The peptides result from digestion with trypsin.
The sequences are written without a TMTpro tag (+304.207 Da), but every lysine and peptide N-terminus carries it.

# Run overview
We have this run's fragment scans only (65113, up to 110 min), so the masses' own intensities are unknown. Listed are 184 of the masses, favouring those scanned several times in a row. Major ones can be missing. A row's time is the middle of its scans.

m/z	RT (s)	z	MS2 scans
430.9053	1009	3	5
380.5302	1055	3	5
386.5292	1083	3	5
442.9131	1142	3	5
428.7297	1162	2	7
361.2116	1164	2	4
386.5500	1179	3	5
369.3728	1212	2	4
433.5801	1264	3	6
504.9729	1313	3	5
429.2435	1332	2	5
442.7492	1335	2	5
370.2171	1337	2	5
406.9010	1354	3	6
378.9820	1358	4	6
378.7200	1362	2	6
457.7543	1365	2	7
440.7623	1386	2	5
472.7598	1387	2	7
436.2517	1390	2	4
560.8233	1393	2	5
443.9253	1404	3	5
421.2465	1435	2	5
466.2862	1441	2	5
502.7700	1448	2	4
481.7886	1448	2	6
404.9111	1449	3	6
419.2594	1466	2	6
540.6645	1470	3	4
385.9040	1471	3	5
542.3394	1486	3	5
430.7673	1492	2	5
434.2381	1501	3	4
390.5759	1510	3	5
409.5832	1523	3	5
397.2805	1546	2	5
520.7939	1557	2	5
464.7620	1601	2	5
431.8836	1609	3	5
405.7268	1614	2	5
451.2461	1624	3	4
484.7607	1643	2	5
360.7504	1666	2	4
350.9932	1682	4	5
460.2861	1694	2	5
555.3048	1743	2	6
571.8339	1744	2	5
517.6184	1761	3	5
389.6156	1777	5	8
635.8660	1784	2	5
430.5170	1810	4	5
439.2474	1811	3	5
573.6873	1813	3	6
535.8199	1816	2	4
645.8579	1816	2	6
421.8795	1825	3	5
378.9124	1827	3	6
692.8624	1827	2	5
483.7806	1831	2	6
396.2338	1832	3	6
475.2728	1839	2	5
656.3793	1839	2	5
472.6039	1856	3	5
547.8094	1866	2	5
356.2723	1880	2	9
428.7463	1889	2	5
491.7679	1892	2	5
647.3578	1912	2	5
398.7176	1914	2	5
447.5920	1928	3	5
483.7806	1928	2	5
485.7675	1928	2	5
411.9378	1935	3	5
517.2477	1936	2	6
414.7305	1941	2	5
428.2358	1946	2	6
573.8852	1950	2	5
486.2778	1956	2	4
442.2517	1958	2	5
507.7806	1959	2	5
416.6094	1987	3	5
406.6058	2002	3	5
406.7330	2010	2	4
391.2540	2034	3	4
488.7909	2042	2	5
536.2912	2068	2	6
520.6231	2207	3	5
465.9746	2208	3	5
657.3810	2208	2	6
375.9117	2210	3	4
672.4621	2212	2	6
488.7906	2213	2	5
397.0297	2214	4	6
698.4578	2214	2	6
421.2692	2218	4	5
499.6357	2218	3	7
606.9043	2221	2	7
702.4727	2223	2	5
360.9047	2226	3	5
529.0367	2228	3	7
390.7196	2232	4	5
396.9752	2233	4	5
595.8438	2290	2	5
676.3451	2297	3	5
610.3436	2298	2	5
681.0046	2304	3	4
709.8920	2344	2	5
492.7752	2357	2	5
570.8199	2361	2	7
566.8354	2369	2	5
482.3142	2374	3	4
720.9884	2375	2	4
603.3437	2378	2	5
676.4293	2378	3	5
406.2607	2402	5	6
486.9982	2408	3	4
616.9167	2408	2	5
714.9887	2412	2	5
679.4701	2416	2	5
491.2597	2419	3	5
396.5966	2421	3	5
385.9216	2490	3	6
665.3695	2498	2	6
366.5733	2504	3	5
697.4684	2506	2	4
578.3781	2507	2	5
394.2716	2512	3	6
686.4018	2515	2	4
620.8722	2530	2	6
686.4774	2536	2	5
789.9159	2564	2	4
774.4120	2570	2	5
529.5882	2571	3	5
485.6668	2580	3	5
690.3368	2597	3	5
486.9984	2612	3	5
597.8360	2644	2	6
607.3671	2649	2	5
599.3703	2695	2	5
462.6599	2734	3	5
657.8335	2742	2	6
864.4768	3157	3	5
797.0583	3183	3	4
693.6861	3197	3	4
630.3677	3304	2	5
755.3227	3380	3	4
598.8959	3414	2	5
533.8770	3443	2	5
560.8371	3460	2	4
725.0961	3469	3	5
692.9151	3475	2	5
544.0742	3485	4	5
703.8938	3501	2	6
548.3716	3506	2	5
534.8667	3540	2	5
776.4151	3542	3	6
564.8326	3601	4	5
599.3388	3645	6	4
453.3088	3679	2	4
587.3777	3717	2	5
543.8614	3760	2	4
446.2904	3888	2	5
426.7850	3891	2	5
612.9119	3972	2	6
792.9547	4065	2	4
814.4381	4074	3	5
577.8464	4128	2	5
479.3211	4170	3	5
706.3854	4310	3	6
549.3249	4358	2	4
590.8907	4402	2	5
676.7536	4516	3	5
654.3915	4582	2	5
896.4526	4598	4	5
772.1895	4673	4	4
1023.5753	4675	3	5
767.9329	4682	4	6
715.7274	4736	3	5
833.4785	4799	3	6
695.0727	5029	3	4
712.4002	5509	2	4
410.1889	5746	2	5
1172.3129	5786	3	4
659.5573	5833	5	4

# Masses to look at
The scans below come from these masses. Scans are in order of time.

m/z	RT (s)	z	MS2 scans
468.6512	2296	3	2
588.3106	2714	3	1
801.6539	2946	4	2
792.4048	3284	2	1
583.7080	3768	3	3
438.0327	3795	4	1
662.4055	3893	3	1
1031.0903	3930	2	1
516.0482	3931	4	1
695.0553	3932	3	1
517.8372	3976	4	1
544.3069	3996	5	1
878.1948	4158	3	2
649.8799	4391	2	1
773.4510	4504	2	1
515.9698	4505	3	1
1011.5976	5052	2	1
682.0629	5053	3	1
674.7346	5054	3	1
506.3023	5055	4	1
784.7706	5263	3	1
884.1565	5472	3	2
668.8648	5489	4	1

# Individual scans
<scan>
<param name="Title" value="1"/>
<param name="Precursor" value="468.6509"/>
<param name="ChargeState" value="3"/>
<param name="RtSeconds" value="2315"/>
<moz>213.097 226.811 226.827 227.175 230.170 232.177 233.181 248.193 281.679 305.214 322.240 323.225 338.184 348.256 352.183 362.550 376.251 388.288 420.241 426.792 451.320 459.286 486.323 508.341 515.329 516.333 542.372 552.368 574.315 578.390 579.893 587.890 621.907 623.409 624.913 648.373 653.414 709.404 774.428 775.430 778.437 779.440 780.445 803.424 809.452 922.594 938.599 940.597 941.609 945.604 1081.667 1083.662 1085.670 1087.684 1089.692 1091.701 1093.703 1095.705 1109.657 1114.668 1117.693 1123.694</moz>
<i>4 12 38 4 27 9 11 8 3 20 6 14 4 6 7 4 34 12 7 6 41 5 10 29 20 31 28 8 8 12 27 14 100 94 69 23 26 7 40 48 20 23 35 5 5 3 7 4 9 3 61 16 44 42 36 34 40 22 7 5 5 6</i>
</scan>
Matched peaks: none
Peptide candidates: no confident match

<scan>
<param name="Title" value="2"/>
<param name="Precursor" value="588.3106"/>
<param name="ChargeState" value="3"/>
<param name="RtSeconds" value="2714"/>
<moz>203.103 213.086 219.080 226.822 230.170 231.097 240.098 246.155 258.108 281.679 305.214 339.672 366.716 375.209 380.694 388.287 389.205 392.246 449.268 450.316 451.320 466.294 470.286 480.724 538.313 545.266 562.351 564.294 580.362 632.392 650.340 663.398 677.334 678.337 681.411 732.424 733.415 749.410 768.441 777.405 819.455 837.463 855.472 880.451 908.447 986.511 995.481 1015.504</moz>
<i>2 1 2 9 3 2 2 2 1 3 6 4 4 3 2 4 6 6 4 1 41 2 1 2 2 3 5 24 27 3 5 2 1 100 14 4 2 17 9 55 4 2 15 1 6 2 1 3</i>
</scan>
Matched peaks: int TE-CO 203.103, int TE-H2O 213.086, int MS 219.080, int TE 231.097, y2-H2O++ 281.679, whole tag 305.214, b1 392.246, b2 449.268, y1 451.320, y2-H2O 562.351, b3 564.294, y2 580.362, a4 650.340, y3-H2O 663.398, y10-H2O++ 677.334, b4 678.337, y3 681.411, a5 749.410, y4 768.441, b5 777.405, y5-H2O 837.463, y5 855.472, a6 880.451, b6 908.447, y6 986.511, b7 995.481
Peptide candidates:
#1 SGDNVMSSTEK, probability 99%

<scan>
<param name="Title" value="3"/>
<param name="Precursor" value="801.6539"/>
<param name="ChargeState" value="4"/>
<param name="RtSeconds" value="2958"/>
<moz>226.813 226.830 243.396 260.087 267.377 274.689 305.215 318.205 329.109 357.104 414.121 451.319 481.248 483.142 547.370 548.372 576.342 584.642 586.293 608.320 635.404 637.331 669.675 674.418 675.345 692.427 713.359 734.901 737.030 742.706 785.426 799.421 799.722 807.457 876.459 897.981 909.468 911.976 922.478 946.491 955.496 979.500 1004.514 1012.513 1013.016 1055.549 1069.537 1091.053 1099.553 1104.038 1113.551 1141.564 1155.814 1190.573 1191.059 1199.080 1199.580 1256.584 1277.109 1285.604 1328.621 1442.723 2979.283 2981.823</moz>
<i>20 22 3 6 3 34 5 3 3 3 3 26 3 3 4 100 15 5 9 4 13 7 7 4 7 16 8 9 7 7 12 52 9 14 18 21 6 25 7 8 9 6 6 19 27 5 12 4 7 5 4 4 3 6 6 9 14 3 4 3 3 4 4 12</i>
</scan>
Matched peaks: int SGD 260.087, y2++ 274.689, whole tag 305.215, y3++ 318.205, y1 451.319, y7-H2O++ 481.248, y2 548.372, b2 576.342, b13+++ 584.642, b14+++ 608.320, y3 635.404, b15+++ 637.331, y4-H2O 674.418, b16+++ 675.345, y4 692.427, b17+++ 713.359, b10++ 734.901, b11++ 799.421, b20+++ 799.722, y5 807.457, b13++ 876.459, b14++ 911.976, y6 922.478, b15-H2O++ 946.491, b15++ 955.496, y7 979.500, b16++ 1012.513, b16++ 13C 1013.016, b17++ 1069.537, b18-H2O++ 1104.038, b19++ 1141.564, b20-NH3++ 1190.573, b20++ 1199.080, b20++ 13C 1199.580, b21++ 1256.584, b23++ 1328.621
Peptide candidates:
#1 RDVRPPAGWEEPGASNNSGDN(deam)GSPK, probability 99%

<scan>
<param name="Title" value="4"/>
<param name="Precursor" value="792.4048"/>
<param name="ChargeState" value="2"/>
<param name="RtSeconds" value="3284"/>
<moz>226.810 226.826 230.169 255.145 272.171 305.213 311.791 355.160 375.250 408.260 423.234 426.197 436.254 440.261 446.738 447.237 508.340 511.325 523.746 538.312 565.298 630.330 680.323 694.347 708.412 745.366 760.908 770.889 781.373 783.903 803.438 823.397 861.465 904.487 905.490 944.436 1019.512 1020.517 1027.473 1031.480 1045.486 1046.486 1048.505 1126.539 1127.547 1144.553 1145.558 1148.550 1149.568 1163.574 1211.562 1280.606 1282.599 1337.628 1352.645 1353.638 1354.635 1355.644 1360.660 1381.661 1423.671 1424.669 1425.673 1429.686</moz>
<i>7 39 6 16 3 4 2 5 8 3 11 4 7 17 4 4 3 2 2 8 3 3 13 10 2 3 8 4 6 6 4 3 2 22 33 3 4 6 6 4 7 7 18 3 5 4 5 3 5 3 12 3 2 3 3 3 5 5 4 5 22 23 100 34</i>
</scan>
Matched peaks: y2-NH3 255.145, y2 272.171, whole tag 305.213, a1 408.260, y4-NH3 423.234, b1 436.254, y4 440.261, b2 565.298, b3 680.323, b4 781.373, y7 803.438, y8 904.487, b5 944.436, y9 1019.512, b6-H2O 1027.473, b6 1045.486, b6 13C 1046.486, b7-H2O 1126.539, b7 1144.553, b7 13C 1145.558, y10 1148.550
Peptide candidates:
#1 MEDTYTVPAPR, probability 99%

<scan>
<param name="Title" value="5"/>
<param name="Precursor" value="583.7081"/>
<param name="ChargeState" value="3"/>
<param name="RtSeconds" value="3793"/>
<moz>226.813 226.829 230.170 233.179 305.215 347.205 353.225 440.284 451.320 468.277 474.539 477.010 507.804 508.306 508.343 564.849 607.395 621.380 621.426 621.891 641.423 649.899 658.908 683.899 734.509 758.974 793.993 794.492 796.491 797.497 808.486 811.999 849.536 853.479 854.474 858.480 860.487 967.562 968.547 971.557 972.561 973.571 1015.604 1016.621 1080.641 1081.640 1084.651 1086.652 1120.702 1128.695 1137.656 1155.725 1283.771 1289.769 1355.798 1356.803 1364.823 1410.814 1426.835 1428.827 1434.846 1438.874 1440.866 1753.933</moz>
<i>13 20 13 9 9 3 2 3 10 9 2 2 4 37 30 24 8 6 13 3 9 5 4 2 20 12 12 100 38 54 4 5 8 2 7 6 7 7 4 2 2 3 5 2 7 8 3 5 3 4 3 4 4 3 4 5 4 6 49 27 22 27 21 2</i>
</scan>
Matched peaks: whole tag 305.215, a1 440.284, y1 451.320, b1 468.277, b3++ 508.306, y2 508.343, b4++ 564.849, y3 621.426, y6++ 641.423, b6++ 649.899, y4 734.509, y5 849.536, b3 1015.604, b4 1128.695
Peptide candidates:
#1 YKDLIGK, probability 60%
#2 YKDILGK, probability 35%
The I/L forms fit the peaks equally well.

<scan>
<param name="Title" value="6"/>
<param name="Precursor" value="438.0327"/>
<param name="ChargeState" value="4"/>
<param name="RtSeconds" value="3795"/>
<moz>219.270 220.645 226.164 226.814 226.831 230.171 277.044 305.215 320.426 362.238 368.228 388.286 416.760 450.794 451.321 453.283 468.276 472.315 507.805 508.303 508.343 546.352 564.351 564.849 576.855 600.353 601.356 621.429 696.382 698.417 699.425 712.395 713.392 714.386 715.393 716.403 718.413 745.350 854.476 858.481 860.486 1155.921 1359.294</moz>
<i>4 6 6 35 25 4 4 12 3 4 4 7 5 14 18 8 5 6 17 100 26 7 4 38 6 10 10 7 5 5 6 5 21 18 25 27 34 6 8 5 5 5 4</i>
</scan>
Matched peaks: y1++ 226.164, whole tag 305.215, y5-NH3++ 416.760, b2++ 450.794, y1 451.321, b1 468.276, b3++ 508.303, y2 508.343, b4++ 564.849, y3 621.429
Peptide candidates:
#1 YKDLIGK, probability 60%
#2 YKDILGK, probability 35%
The I/L forms fit the peaks equally well.

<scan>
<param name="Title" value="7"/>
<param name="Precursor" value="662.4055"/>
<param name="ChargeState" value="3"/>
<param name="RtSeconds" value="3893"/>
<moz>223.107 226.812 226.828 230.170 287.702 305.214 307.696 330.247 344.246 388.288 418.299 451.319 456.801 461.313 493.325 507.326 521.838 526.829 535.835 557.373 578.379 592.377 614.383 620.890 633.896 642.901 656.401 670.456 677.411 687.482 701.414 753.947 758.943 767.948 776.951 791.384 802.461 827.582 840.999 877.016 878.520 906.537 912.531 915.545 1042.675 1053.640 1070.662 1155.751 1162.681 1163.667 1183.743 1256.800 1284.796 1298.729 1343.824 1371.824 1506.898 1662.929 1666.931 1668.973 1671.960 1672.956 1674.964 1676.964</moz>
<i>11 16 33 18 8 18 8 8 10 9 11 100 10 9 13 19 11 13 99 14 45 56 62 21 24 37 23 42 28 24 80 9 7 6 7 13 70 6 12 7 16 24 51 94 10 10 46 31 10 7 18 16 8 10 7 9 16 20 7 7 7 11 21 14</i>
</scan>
Matched peaks: b2++ 287.702, whole tag 305.214, y2++ 307.696, b3++ 344.246, y1 451.319, b6++ 456.801, b1 461.313, b7++ 507.326, b8-H2O++ 526.829, b8++ 535.835, b2-NH3 557.373, b9++ 592.377, y2 614.383, b10-H2O++ 633.896, b10++ 642.901, precursor-H2O+++ 656.401, b3-NH3 670.456, b11-H2O++ 677.411, b3 687.482, y3 701.414, y12-H2O++ 753.947, b12-H2O++ 758.943, b12++ 767.948, y4 802.461, y5 915.545, a8 1042.675, b8-NH3 1053.640, b8 1070.662, a9 1155.751, b9 1183.743, a10 1256.800, b10 1284.796, y10 1298.729, a11 1343.824, b11 1371.824
Peptide candidates:
#1 RLIPAGTGLTSYK, probability 99%

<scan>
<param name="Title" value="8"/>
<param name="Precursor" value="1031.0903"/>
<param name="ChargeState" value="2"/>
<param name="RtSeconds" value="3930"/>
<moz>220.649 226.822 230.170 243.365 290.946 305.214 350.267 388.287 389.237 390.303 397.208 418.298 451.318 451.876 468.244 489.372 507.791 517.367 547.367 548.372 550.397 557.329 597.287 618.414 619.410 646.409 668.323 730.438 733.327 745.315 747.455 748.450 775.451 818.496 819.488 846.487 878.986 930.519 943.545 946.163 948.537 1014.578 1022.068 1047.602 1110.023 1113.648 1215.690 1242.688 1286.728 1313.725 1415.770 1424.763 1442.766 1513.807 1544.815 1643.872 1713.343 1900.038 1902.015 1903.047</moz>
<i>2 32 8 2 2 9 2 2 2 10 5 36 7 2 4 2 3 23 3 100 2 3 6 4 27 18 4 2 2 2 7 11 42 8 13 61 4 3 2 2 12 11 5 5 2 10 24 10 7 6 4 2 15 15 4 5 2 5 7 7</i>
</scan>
Matched peaks: whole tag 305.214, a1 390.303, int PAVE 397.208, b1 418.298, y1 451.318, int PAVEA 468.244, a2 489.372, b2 517.367, y2 548.372, int PAVEAE 597.287, a3 618.414, y3 619.410, b3 646.409, y4-H2O 730.438, a4 747.455, y4 748.450, b4 775.451, a5 818.496, y5 819.488, b5 846.487, y6-H2O 930.519, b6 943.545, y6 948.537, b7 1014.578, y7 1047.602, b8 1113.648, y9 1215.690, b9 1242.688, y10 1286.728, b10 1313.725, y11 1415.770, b11-H2O 1424.763, b11 1442.766, b12 1513.807, y12 1544.815, y13 1643.872
Peptide candidates:
#1 LVEEAPAVEAEAPK, probability 99%

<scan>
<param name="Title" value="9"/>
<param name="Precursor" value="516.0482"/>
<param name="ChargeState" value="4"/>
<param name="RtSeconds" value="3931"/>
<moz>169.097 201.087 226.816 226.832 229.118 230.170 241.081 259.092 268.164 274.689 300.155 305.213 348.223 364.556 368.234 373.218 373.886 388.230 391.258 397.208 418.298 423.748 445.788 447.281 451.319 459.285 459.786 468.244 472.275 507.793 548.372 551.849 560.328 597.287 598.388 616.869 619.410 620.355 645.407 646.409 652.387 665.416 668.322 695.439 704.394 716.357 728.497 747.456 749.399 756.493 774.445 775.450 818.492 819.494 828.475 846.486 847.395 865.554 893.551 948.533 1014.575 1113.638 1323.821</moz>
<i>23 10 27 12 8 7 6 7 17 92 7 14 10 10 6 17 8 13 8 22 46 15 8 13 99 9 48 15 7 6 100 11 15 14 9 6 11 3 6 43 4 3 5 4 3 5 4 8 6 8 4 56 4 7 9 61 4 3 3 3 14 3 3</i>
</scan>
Same neutral mass as scan 8, in a different charge state and at about the same time. Recurring here: that scan's b5, b7, b8, y1, y2, y3, y5 and y6.
Matched peaks: int AP 169.097, int EA 201.087, int VE 229.118, int EE-H2O 241.081, int EE 259.092, int PAV 268.164, y2++ 274.689, int AVE 300.155, whole tag 305.213, int PAVE 397.208, b1 418.298, y1 451.319, int PAVEA 468.244, y2 548.372, int PAVEAE 597.287, y3 619.410, b3 646.409, a4 747.456, b4 775.450, a5 818.492, y5 819.494, b5-H2O 828.475, b5 846.486, y6 948.533, b7 1014.575, b8 1113.638
Peptide candidates:
#1 LVEEAPAVEAEAPK, probability 99%

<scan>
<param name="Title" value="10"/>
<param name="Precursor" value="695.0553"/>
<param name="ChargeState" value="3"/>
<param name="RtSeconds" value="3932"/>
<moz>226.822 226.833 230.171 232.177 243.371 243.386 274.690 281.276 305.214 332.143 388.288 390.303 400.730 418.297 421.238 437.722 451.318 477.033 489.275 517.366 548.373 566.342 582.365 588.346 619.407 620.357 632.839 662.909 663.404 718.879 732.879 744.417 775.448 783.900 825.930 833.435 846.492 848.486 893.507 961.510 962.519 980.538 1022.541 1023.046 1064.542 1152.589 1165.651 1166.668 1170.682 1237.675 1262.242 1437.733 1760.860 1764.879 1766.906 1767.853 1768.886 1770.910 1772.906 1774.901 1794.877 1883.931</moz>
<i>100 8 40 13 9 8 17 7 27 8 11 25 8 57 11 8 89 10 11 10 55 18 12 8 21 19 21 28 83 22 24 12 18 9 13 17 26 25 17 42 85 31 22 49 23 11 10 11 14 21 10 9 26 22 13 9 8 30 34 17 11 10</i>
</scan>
Relative to scan 8, the neutral mass is about 21.98 Da heavier. Shared peaks include that scan's b1, b2, b4, b5, y1, y2 and y3. Moved by the same mass: that scan's y9 to 1237.675, y11 to 1437.733.
Matched peaks: y2++ 274.690, whole tag 305.214, a1 390.303, b1 418.297, y5++ 421.238, y1 451.318, b2 517.366, y2 548.373, y3 619.407, b4 775.448, y12++ 783.900, y13++ 833.435, b5 846.492, y9 1237.675, y11 1437.733
Peptide candidates:
#1 LVEEAPAVEAEAPK with a sodium ion in place of a proton (+21.982 Da); the site is not settled, probability 90%

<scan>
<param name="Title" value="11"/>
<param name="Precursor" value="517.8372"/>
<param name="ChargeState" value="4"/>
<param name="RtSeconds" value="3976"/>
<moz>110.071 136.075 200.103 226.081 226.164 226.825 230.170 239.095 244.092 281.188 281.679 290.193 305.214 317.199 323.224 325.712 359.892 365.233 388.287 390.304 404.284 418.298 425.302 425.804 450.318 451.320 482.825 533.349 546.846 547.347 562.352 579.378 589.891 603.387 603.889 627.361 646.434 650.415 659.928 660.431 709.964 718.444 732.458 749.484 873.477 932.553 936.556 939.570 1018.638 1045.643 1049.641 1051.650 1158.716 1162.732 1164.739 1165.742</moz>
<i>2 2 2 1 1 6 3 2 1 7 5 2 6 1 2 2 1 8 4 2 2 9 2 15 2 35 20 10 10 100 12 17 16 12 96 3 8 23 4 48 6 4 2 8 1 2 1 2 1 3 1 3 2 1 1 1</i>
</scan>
Matched peaks: int AQ 200.103, int NE-H2O 226.081, y1++ 226.164, int NE 244.092, y2-NH3++ 281.679, y2++ 290.193, whole tag 305.214, y3-NH3++ 317.199, y3++ 325.712, a1 390.304, b1 418.298, b2++ 425.804, y1 451.320, b3++ 482.825, b4++ 547.347, y2-NH3 562.352, y2 579.378, b5++ 603.889, y3 650.415, b6++ 660.431, b7++ 709.964, y4-NH3 732.458, y4 749.484
Peptide candidates:
#1 LKNELIVAQK, probability 99%

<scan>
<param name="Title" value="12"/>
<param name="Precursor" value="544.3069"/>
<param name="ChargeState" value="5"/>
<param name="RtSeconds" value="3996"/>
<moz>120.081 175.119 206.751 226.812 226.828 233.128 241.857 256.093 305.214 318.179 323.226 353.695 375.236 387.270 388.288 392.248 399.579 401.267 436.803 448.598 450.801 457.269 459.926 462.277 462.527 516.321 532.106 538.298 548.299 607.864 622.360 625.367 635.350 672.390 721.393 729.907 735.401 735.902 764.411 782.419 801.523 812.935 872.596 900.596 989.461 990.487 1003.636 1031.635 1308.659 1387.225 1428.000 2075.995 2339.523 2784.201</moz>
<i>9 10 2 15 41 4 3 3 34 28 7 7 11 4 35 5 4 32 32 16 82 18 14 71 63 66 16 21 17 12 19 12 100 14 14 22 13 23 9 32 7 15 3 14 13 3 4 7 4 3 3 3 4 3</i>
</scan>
Matched peaks: imm F 120.081, y1 175.119, whole tag 305.214, y5++ 318.179, y3 375.236, b5++ 401.267, b6++ 450.801, b7++ 516.321, y4 538.298, y7++ 607.864, y5 635.350, y6-H2O 764.411, y6 782.419, b5 801.523, a6 872.596, b6 900.596, a7 1003.636, b7 1031.635
Peptide candidates:
#1 RGVLAVMPEMDKFPYTVR, probability 99%

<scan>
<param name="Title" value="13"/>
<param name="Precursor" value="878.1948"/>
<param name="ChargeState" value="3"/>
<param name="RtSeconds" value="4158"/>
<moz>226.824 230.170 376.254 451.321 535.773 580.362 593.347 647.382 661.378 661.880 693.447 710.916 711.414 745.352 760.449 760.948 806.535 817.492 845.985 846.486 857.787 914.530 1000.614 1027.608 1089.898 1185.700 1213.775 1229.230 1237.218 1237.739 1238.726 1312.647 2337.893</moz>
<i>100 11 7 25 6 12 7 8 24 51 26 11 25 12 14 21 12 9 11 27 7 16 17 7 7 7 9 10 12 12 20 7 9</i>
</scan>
Matched peaks: b1 376.254, y1 451.321, y2 580.362, b6++ 661.378, y3 693.447, b7++ 710.916, b8++ 760.449, b8++ 13C 760.948, y4 806.535, y6 1000.614
Peptide candidates:
#1 AKDFNHVVIGHILEK, probability 99%

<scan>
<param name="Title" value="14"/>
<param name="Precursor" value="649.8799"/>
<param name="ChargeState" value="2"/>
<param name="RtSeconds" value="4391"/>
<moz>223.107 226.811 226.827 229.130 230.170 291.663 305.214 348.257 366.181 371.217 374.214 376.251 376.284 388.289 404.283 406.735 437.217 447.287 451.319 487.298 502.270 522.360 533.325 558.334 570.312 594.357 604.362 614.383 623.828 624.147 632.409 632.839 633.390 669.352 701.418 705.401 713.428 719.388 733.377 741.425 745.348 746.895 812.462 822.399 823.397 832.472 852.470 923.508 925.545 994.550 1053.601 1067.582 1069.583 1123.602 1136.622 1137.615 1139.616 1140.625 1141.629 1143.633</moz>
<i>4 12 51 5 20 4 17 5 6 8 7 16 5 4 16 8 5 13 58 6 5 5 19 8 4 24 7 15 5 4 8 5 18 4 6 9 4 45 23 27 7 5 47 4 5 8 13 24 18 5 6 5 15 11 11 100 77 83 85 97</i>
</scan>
Matched peaks: y2-NH3 229.130, whole tag 305.214, a1 348.257, int AFF 366.181, y3 374.214, b1 376.251, int AFFA 437.217, b2 447.287, y4 487.298, y5 558.334, b3 594.357, y6 705.401, a4 713.428, b4 741.425, b5 812.462, y7 852.470, y8 923.508, b6 925.545, b7 1053.601
Peptide candidates:
#1 AAFFAIQAR, probability 99%

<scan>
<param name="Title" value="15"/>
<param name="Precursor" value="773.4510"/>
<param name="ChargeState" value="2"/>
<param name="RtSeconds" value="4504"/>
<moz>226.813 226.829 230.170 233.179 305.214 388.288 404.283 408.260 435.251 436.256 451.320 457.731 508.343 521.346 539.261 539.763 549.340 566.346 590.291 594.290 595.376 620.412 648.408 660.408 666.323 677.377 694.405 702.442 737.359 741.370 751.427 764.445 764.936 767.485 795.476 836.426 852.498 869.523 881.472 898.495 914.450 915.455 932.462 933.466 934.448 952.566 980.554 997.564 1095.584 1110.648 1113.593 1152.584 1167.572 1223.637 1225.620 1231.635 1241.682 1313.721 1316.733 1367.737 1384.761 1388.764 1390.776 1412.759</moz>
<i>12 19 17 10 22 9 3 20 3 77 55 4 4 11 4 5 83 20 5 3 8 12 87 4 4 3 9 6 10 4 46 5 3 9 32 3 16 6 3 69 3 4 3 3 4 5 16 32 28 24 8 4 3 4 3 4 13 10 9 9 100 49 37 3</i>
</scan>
Matched peaks: whole tag 305.214, a1 408.260, b1 436.256, y1 451.320, a2 521.346, b2 549.340, y2 566.346, a3 620.412, b3 648.408, y3-NH3 677.377, y3 694.405, y4 751.427, precursor-H2O++ 764.445, precursor-NH3++ 764.936, a4 767.485, b4 795.476, b5 852.498, y5-NH3 881.472, y5 898.495, a6 952.566, b6 980.554, y6 997.564, b7 1095.584, y7 1110.648
Peptide candidates:
#1 MLVFGQDK, probability 99%

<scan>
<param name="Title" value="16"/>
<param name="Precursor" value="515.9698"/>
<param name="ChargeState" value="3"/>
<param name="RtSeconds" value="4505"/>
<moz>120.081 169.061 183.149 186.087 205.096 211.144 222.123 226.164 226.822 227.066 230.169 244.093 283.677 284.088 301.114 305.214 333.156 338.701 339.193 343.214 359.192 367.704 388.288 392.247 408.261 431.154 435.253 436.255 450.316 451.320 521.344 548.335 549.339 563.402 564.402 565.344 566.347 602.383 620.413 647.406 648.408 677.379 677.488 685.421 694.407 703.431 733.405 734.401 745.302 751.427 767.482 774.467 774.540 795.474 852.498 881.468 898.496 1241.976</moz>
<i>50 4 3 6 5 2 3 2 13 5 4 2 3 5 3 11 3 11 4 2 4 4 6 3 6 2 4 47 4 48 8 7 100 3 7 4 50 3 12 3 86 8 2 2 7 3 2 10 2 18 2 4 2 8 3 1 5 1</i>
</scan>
The same neutral mass as scan 15, at another charge and at about the same time. Shared peaks include scan 15's b3, b4, b5, y1, y2, y3, y4 and y5.
Matched peaks: imm F 120.081, int GQ 186.087, int FG 205.096, y1++ 226.164, int QD 244.093, y2++ 283.677, int GQD 301.114, whole tag 305.214, int FGQ 333.156, y3-H2O++ 338.701, y3-NH3++ 339.193, y4-NH3++ 367.704, a1 408.261, b1 436.255, y1 451.320, a2 521.344, y2-H2O 548.335, b2 549.339, y2 566.347, a3 620.413, b3 648.408, y3-NH3 677.379, y3 694.407, y4-NH3 734.401, y4 751.427, a4 767.482, b4 795.474, b5 852.498, y5-NH3 881.468, y5 898.496
Peptide candidates:
#1 MLVFGQDK, probability 99%
Probably mixed in: SPLTAPILK, 3+, precursor 516.67. Ions: y2 564.402, b3 602.383, y3 677.488, b4 703.431, b5 774.467, y4 774.540

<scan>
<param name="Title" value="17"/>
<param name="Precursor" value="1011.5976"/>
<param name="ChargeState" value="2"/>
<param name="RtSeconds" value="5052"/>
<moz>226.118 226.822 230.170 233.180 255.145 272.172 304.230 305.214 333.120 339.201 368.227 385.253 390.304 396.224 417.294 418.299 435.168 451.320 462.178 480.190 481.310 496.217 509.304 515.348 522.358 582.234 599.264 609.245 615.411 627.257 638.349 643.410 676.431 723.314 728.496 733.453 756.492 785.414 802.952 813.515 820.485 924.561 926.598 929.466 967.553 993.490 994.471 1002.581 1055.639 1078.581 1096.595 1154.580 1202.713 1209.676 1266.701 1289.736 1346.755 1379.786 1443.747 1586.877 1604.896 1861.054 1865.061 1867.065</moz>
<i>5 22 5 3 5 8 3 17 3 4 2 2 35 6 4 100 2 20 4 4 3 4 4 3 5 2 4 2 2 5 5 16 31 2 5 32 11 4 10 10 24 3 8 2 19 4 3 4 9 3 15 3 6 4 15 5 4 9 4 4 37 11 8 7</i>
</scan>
Matched peaks: int PQ 226.118, whole tag 305.214, int PQL 339.201, a1 390.304, int PQLG 396.224, b1 418.299, y1 451.320, b2 515.348, y2 522.358, a3 615.411, int PQLGIE 638.349, b3 643.410, y4 676.431, a4 728.496, y5 733.453, b4 756.492, y13++ 802.952, b5 813.515, y6 820.485, b6 926.598, y7 967.553, b7 1055.639, y8-H2O 1078.581, y8 1096.595, b8 1202.713, y9 1209.676, y10 1266.701, b9 1289.736, b10 1346.755, y11 1379.786, y13-H2O 1586.877, y13 1604.896
Peptide candidates:
#1 LPQLGIEFSGPGAK, probability 99%

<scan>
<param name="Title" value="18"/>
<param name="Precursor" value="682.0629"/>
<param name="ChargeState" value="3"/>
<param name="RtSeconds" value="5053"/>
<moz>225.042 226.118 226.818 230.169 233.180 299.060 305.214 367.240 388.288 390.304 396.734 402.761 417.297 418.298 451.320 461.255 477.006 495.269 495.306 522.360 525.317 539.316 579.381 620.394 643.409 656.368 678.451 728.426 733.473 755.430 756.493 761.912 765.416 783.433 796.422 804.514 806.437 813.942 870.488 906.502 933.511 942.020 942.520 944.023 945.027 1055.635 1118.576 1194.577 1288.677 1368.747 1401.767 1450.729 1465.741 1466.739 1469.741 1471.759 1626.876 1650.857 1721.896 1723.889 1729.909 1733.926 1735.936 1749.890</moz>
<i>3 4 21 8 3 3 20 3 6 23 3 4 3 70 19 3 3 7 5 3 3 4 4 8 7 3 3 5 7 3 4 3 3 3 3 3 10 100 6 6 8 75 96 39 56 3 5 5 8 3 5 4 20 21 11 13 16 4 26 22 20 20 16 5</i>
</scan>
Matched peaks: none
Peptide candidates: unassigned

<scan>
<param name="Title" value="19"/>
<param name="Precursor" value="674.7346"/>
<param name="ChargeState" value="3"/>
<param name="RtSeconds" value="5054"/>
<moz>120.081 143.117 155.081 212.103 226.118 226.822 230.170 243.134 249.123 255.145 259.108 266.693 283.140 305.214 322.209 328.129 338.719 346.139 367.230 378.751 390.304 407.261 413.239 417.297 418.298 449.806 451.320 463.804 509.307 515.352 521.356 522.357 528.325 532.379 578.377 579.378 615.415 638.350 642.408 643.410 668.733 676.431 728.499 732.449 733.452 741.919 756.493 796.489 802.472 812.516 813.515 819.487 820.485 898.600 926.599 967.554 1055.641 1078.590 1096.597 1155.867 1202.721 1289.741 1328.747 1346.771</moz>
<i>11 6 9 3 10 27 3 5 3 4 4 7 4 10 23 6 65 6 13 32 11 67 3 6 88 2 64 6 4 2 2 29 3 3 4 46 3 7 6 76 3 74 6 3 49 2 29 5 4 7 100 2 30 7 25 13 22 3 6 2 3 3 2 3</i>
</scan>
Same neutral mass as scan 17, in a different charge state and at about the same time. Recurring here: scan 17's b10, y1, y2, y4, y5, y6, y7 and y8.
Matched peaks: imm F 120.081, int GP 155.081, int GPG 212.103, int PQ 226.118, int IE 243.134, int GPGA 283.140, whole tag 305.214, y4++ 338.719, y5++ 367.230, a1 390.304, int LGIE 413.239, b1 418.298, y1 451.320, int PQLGI 509.307, b2 515.352, y2 522.357, y3 579.378, a3 615.415, int PQLGIE 638.350, b3 643.410, precursor-H2O+++ 668.733, y4 676.431, a4 728.499, y5 733.452, b4 756.493, b5-NH3 796.489, y6-H2O 802.472, b5 813.515, y6 820.485, a6 898.600, b6 926.599, y7 967.554, b7 1055.641, y8-H2O 1078.590, y8 1096.597, b9 1289.741, b10-H2O 1328.747, b10 1346.771
Peptide candidates:
#1 LPQLGIEFSGPGAK, probability 99%

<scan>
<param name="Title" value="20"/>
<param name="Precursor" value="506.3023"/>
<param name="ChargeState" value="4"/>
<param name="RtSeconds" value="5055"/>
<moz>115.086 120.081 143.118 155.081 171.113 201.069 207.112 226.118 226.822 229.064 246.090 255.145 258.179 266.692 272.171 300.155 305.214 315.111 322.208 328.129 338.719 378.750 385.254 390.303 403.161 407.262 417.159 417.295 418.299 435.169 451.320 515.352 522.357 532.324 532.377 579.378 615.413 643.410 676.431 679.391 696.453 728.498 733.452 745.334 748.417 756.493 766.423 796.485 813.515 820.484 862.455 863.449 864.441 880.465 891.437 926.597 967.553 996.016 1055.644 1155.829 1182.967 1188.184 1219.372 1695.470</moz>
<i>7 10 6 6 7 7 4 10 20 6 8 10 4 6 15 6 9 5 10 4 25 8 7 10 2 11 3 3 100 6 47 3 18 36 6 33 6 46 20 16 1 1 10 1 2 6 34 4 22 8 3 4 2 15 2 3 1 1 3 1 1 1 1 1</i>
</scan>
Same neutral mass as scan 17, in a different charge state and at about the same time. Shared peaks include that scan's b6, b7, y1, y2, y4, y5, y6 and y7.
Matched peaks: imm F 120.081, int LG-CO 143.118, int GP 155.081, int LG 171.113, int PQ 226.118, int GIE 300.155, whole tag 305.214, y4++ 338.719, a1 390.303, b1 418.299, y1 451.320, b2 515.352, y2 522.357, y3 579.378, a3 615.413, b3 643.410, y4 676.431, a4 728.498, y5 733.452, b4 756.493, b5-NH3 796.485, b5 813.515, y6 820.484, b6 926.597, y7 967.553, b7 1055.644
Peptide candidates:
#1 LPQLGIEFSGPGAK, probability 99%

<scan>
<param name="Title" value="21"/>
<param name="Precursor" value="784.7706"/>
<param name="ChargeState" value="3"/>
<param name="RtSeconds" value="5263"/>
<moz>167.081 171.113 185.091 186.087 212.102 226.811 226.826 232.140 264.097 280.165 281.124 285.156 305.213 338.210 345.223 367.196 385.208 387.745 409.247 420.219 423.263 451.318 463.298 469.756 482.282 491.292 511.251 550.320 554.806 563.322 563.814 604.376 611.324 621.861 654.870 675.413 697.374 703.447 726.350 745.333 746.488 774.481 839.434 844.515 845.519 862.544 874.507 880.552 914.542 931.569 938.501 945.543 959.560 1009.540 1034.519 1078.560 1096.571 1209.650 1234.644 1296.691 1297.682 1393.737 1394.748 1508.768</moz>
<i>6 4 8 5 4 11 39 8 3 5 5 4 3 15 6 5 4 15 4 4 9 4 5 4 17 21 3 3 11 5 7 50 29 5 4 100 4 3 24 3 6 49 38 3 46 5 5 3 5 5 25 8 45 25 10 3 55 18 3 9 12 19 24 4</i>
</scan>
Matched peaks: int PS-H2O 167.081, int AV 171.113, int PS 185.091, int AN 186.087, int NP 212.102, y2 232.140, int VAN 285.156, whole tag 305.213, y3 345.223, int PSLS 385.208, y7++ 420.219, a1 463.298, y8++ 469.756, y4 482.282, b1 491.292, b2 604.376, y5 611.324, b3 675.413, y13++ 697.374, y6 726.350, a4 746.488, b4 774.481, y7 839.434, b5 845.519, a6 931.569, y8 938.501, b6 959.560, y9 1009.540, y10-H2O 1078.560, y10 1096.571, y11 1209.650, y12 1296.691, y13 1393.737, y13 13C 1394.748
Peptide candidates:
#1 WLAVANPSLSAVLDEHLGR, probability 99%

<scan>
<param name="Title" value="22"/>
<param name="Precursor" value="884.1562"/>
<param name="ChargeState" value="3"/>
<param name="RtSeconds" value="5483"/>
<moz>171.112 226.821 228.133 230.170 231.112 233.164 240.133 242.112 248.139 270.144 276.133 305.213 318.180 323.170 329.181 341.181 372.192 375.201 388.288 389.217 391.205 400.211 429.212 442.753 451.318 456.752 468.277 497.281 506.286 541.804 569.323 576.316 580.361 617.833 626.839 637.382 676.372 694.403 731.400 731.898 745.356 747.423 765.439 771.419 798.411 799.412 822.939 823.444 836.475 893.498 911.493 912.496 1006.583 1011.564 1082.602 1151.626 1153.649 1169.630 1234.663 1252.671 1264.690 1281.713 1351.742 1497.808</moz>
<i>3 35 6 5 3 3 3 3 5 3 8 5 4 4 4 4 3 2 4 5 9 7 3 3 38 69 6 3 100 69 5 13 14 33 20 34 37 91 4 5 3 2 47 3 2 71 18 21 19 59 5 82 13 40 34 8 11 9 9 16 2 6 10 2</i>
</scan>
Matched peaks: int VA 171.112, int VQ 228.133, int QF-CO 248.139, int QF 276.133, whole tag 305.213, int FLG 318.180, int TVQ 329.181, int VQF 375.201, int QFL 389.217, y1 451.318, b1 468.277, b2 569.323, y2 580.361, y3 637.382, y4 694.403, y5-H2O 747.423, y5 765.439, a4 771.419, b4 799.412, y6 836.475, y7 893.498, b5 912.496, y8 1006.583, b6 1011.564, b7 1082.602, b8-H2O 1151.626, y9 1153.649, b8 1169.630, b9-H2O 1252.671, y10-NH3 1264.690, y10 1281.713, b10-H2O 1351.742, b11 1497.808
Peptide candidates:
#1 YTTEIVASTVQFLGAAGGEK, probability 99%

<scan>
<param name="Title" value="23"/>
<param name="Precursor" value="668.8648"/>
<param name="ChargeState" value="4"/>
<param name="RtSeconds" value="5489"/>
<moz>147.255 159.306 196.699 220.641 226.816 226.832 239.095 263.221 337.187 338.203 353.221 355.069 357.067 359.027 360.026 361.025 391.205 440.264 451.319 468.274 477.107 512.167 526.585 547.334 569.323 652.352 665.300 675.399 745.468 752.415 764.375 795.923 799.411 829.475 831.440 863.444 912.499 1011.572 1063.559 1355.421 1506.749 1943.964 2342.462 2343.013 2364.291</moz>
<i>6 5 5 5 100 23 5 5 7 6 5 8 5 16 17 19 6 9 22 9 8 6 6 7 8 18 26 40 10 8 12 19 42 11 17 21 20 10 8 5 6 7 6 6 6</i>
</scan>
Matched peaks: y1 451.319, b1 468.274, b2 569.323, y10++ 652.352, y12++ 752.415, y13++ 795.923, b4 799.411, y14++ 831.440, b5 912.499, b6 1011.572
Peptide candidates:
#1 YTTEIVASTVQFLGAAGGEK plus a sodium ion in place of a proton (+21.982 Da), site not determined, probability 40%

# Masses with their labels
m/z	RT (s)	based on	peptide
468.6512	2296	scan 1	unassigned
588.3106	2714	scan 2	SGDNVMSSTEK
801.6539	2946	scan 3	RDVRPPAGWEEPGASNNSGDN(deam)GSPK
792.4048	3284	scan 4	MEDTYTVPAPR
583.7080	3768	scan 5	YKDLIGK (I or L uncertain)
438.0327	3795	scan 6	YKDLIGK (I or L uncertain)
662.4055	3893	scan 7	RLIPAGTGLTSYK
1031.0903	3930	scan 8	LVEEAPAVEAEAPK
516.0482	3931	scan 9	LVEEAPAVEAEAPK
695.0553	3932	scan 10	LVEEAPAVEAEAPK, carrying a sodium ion in place of a proton (+21.982 Da) at an undetermined site
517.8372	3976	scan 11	LKNELIVAQK
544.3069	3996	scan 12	RGVLAVMPEMDKFPYTVR
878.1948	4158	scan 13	AKDFNHVVIGHILEK
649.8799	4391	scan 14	AAFFAIQAR
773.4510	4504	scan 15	MLVFGQDK
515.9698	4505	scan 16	MLVFGQDK
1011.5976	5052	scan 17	LPQLGIEFSGPGAK
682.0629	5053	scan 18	unassigned
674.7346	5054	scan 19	LPQLGIEFSGPGAK
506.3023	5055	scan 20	LPQLGIEFSGPGAK
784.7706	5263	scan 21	WLAVANPSLSAVLDEHLGR
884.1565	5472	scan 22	YTTEIVASTVQFLGAAGGEK
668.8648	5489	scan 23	YTTEIVASTVQFLGAAGGEK and a sodium ion in place of a proton (+21.982 Da), position not fixed by the fragments (only a guess)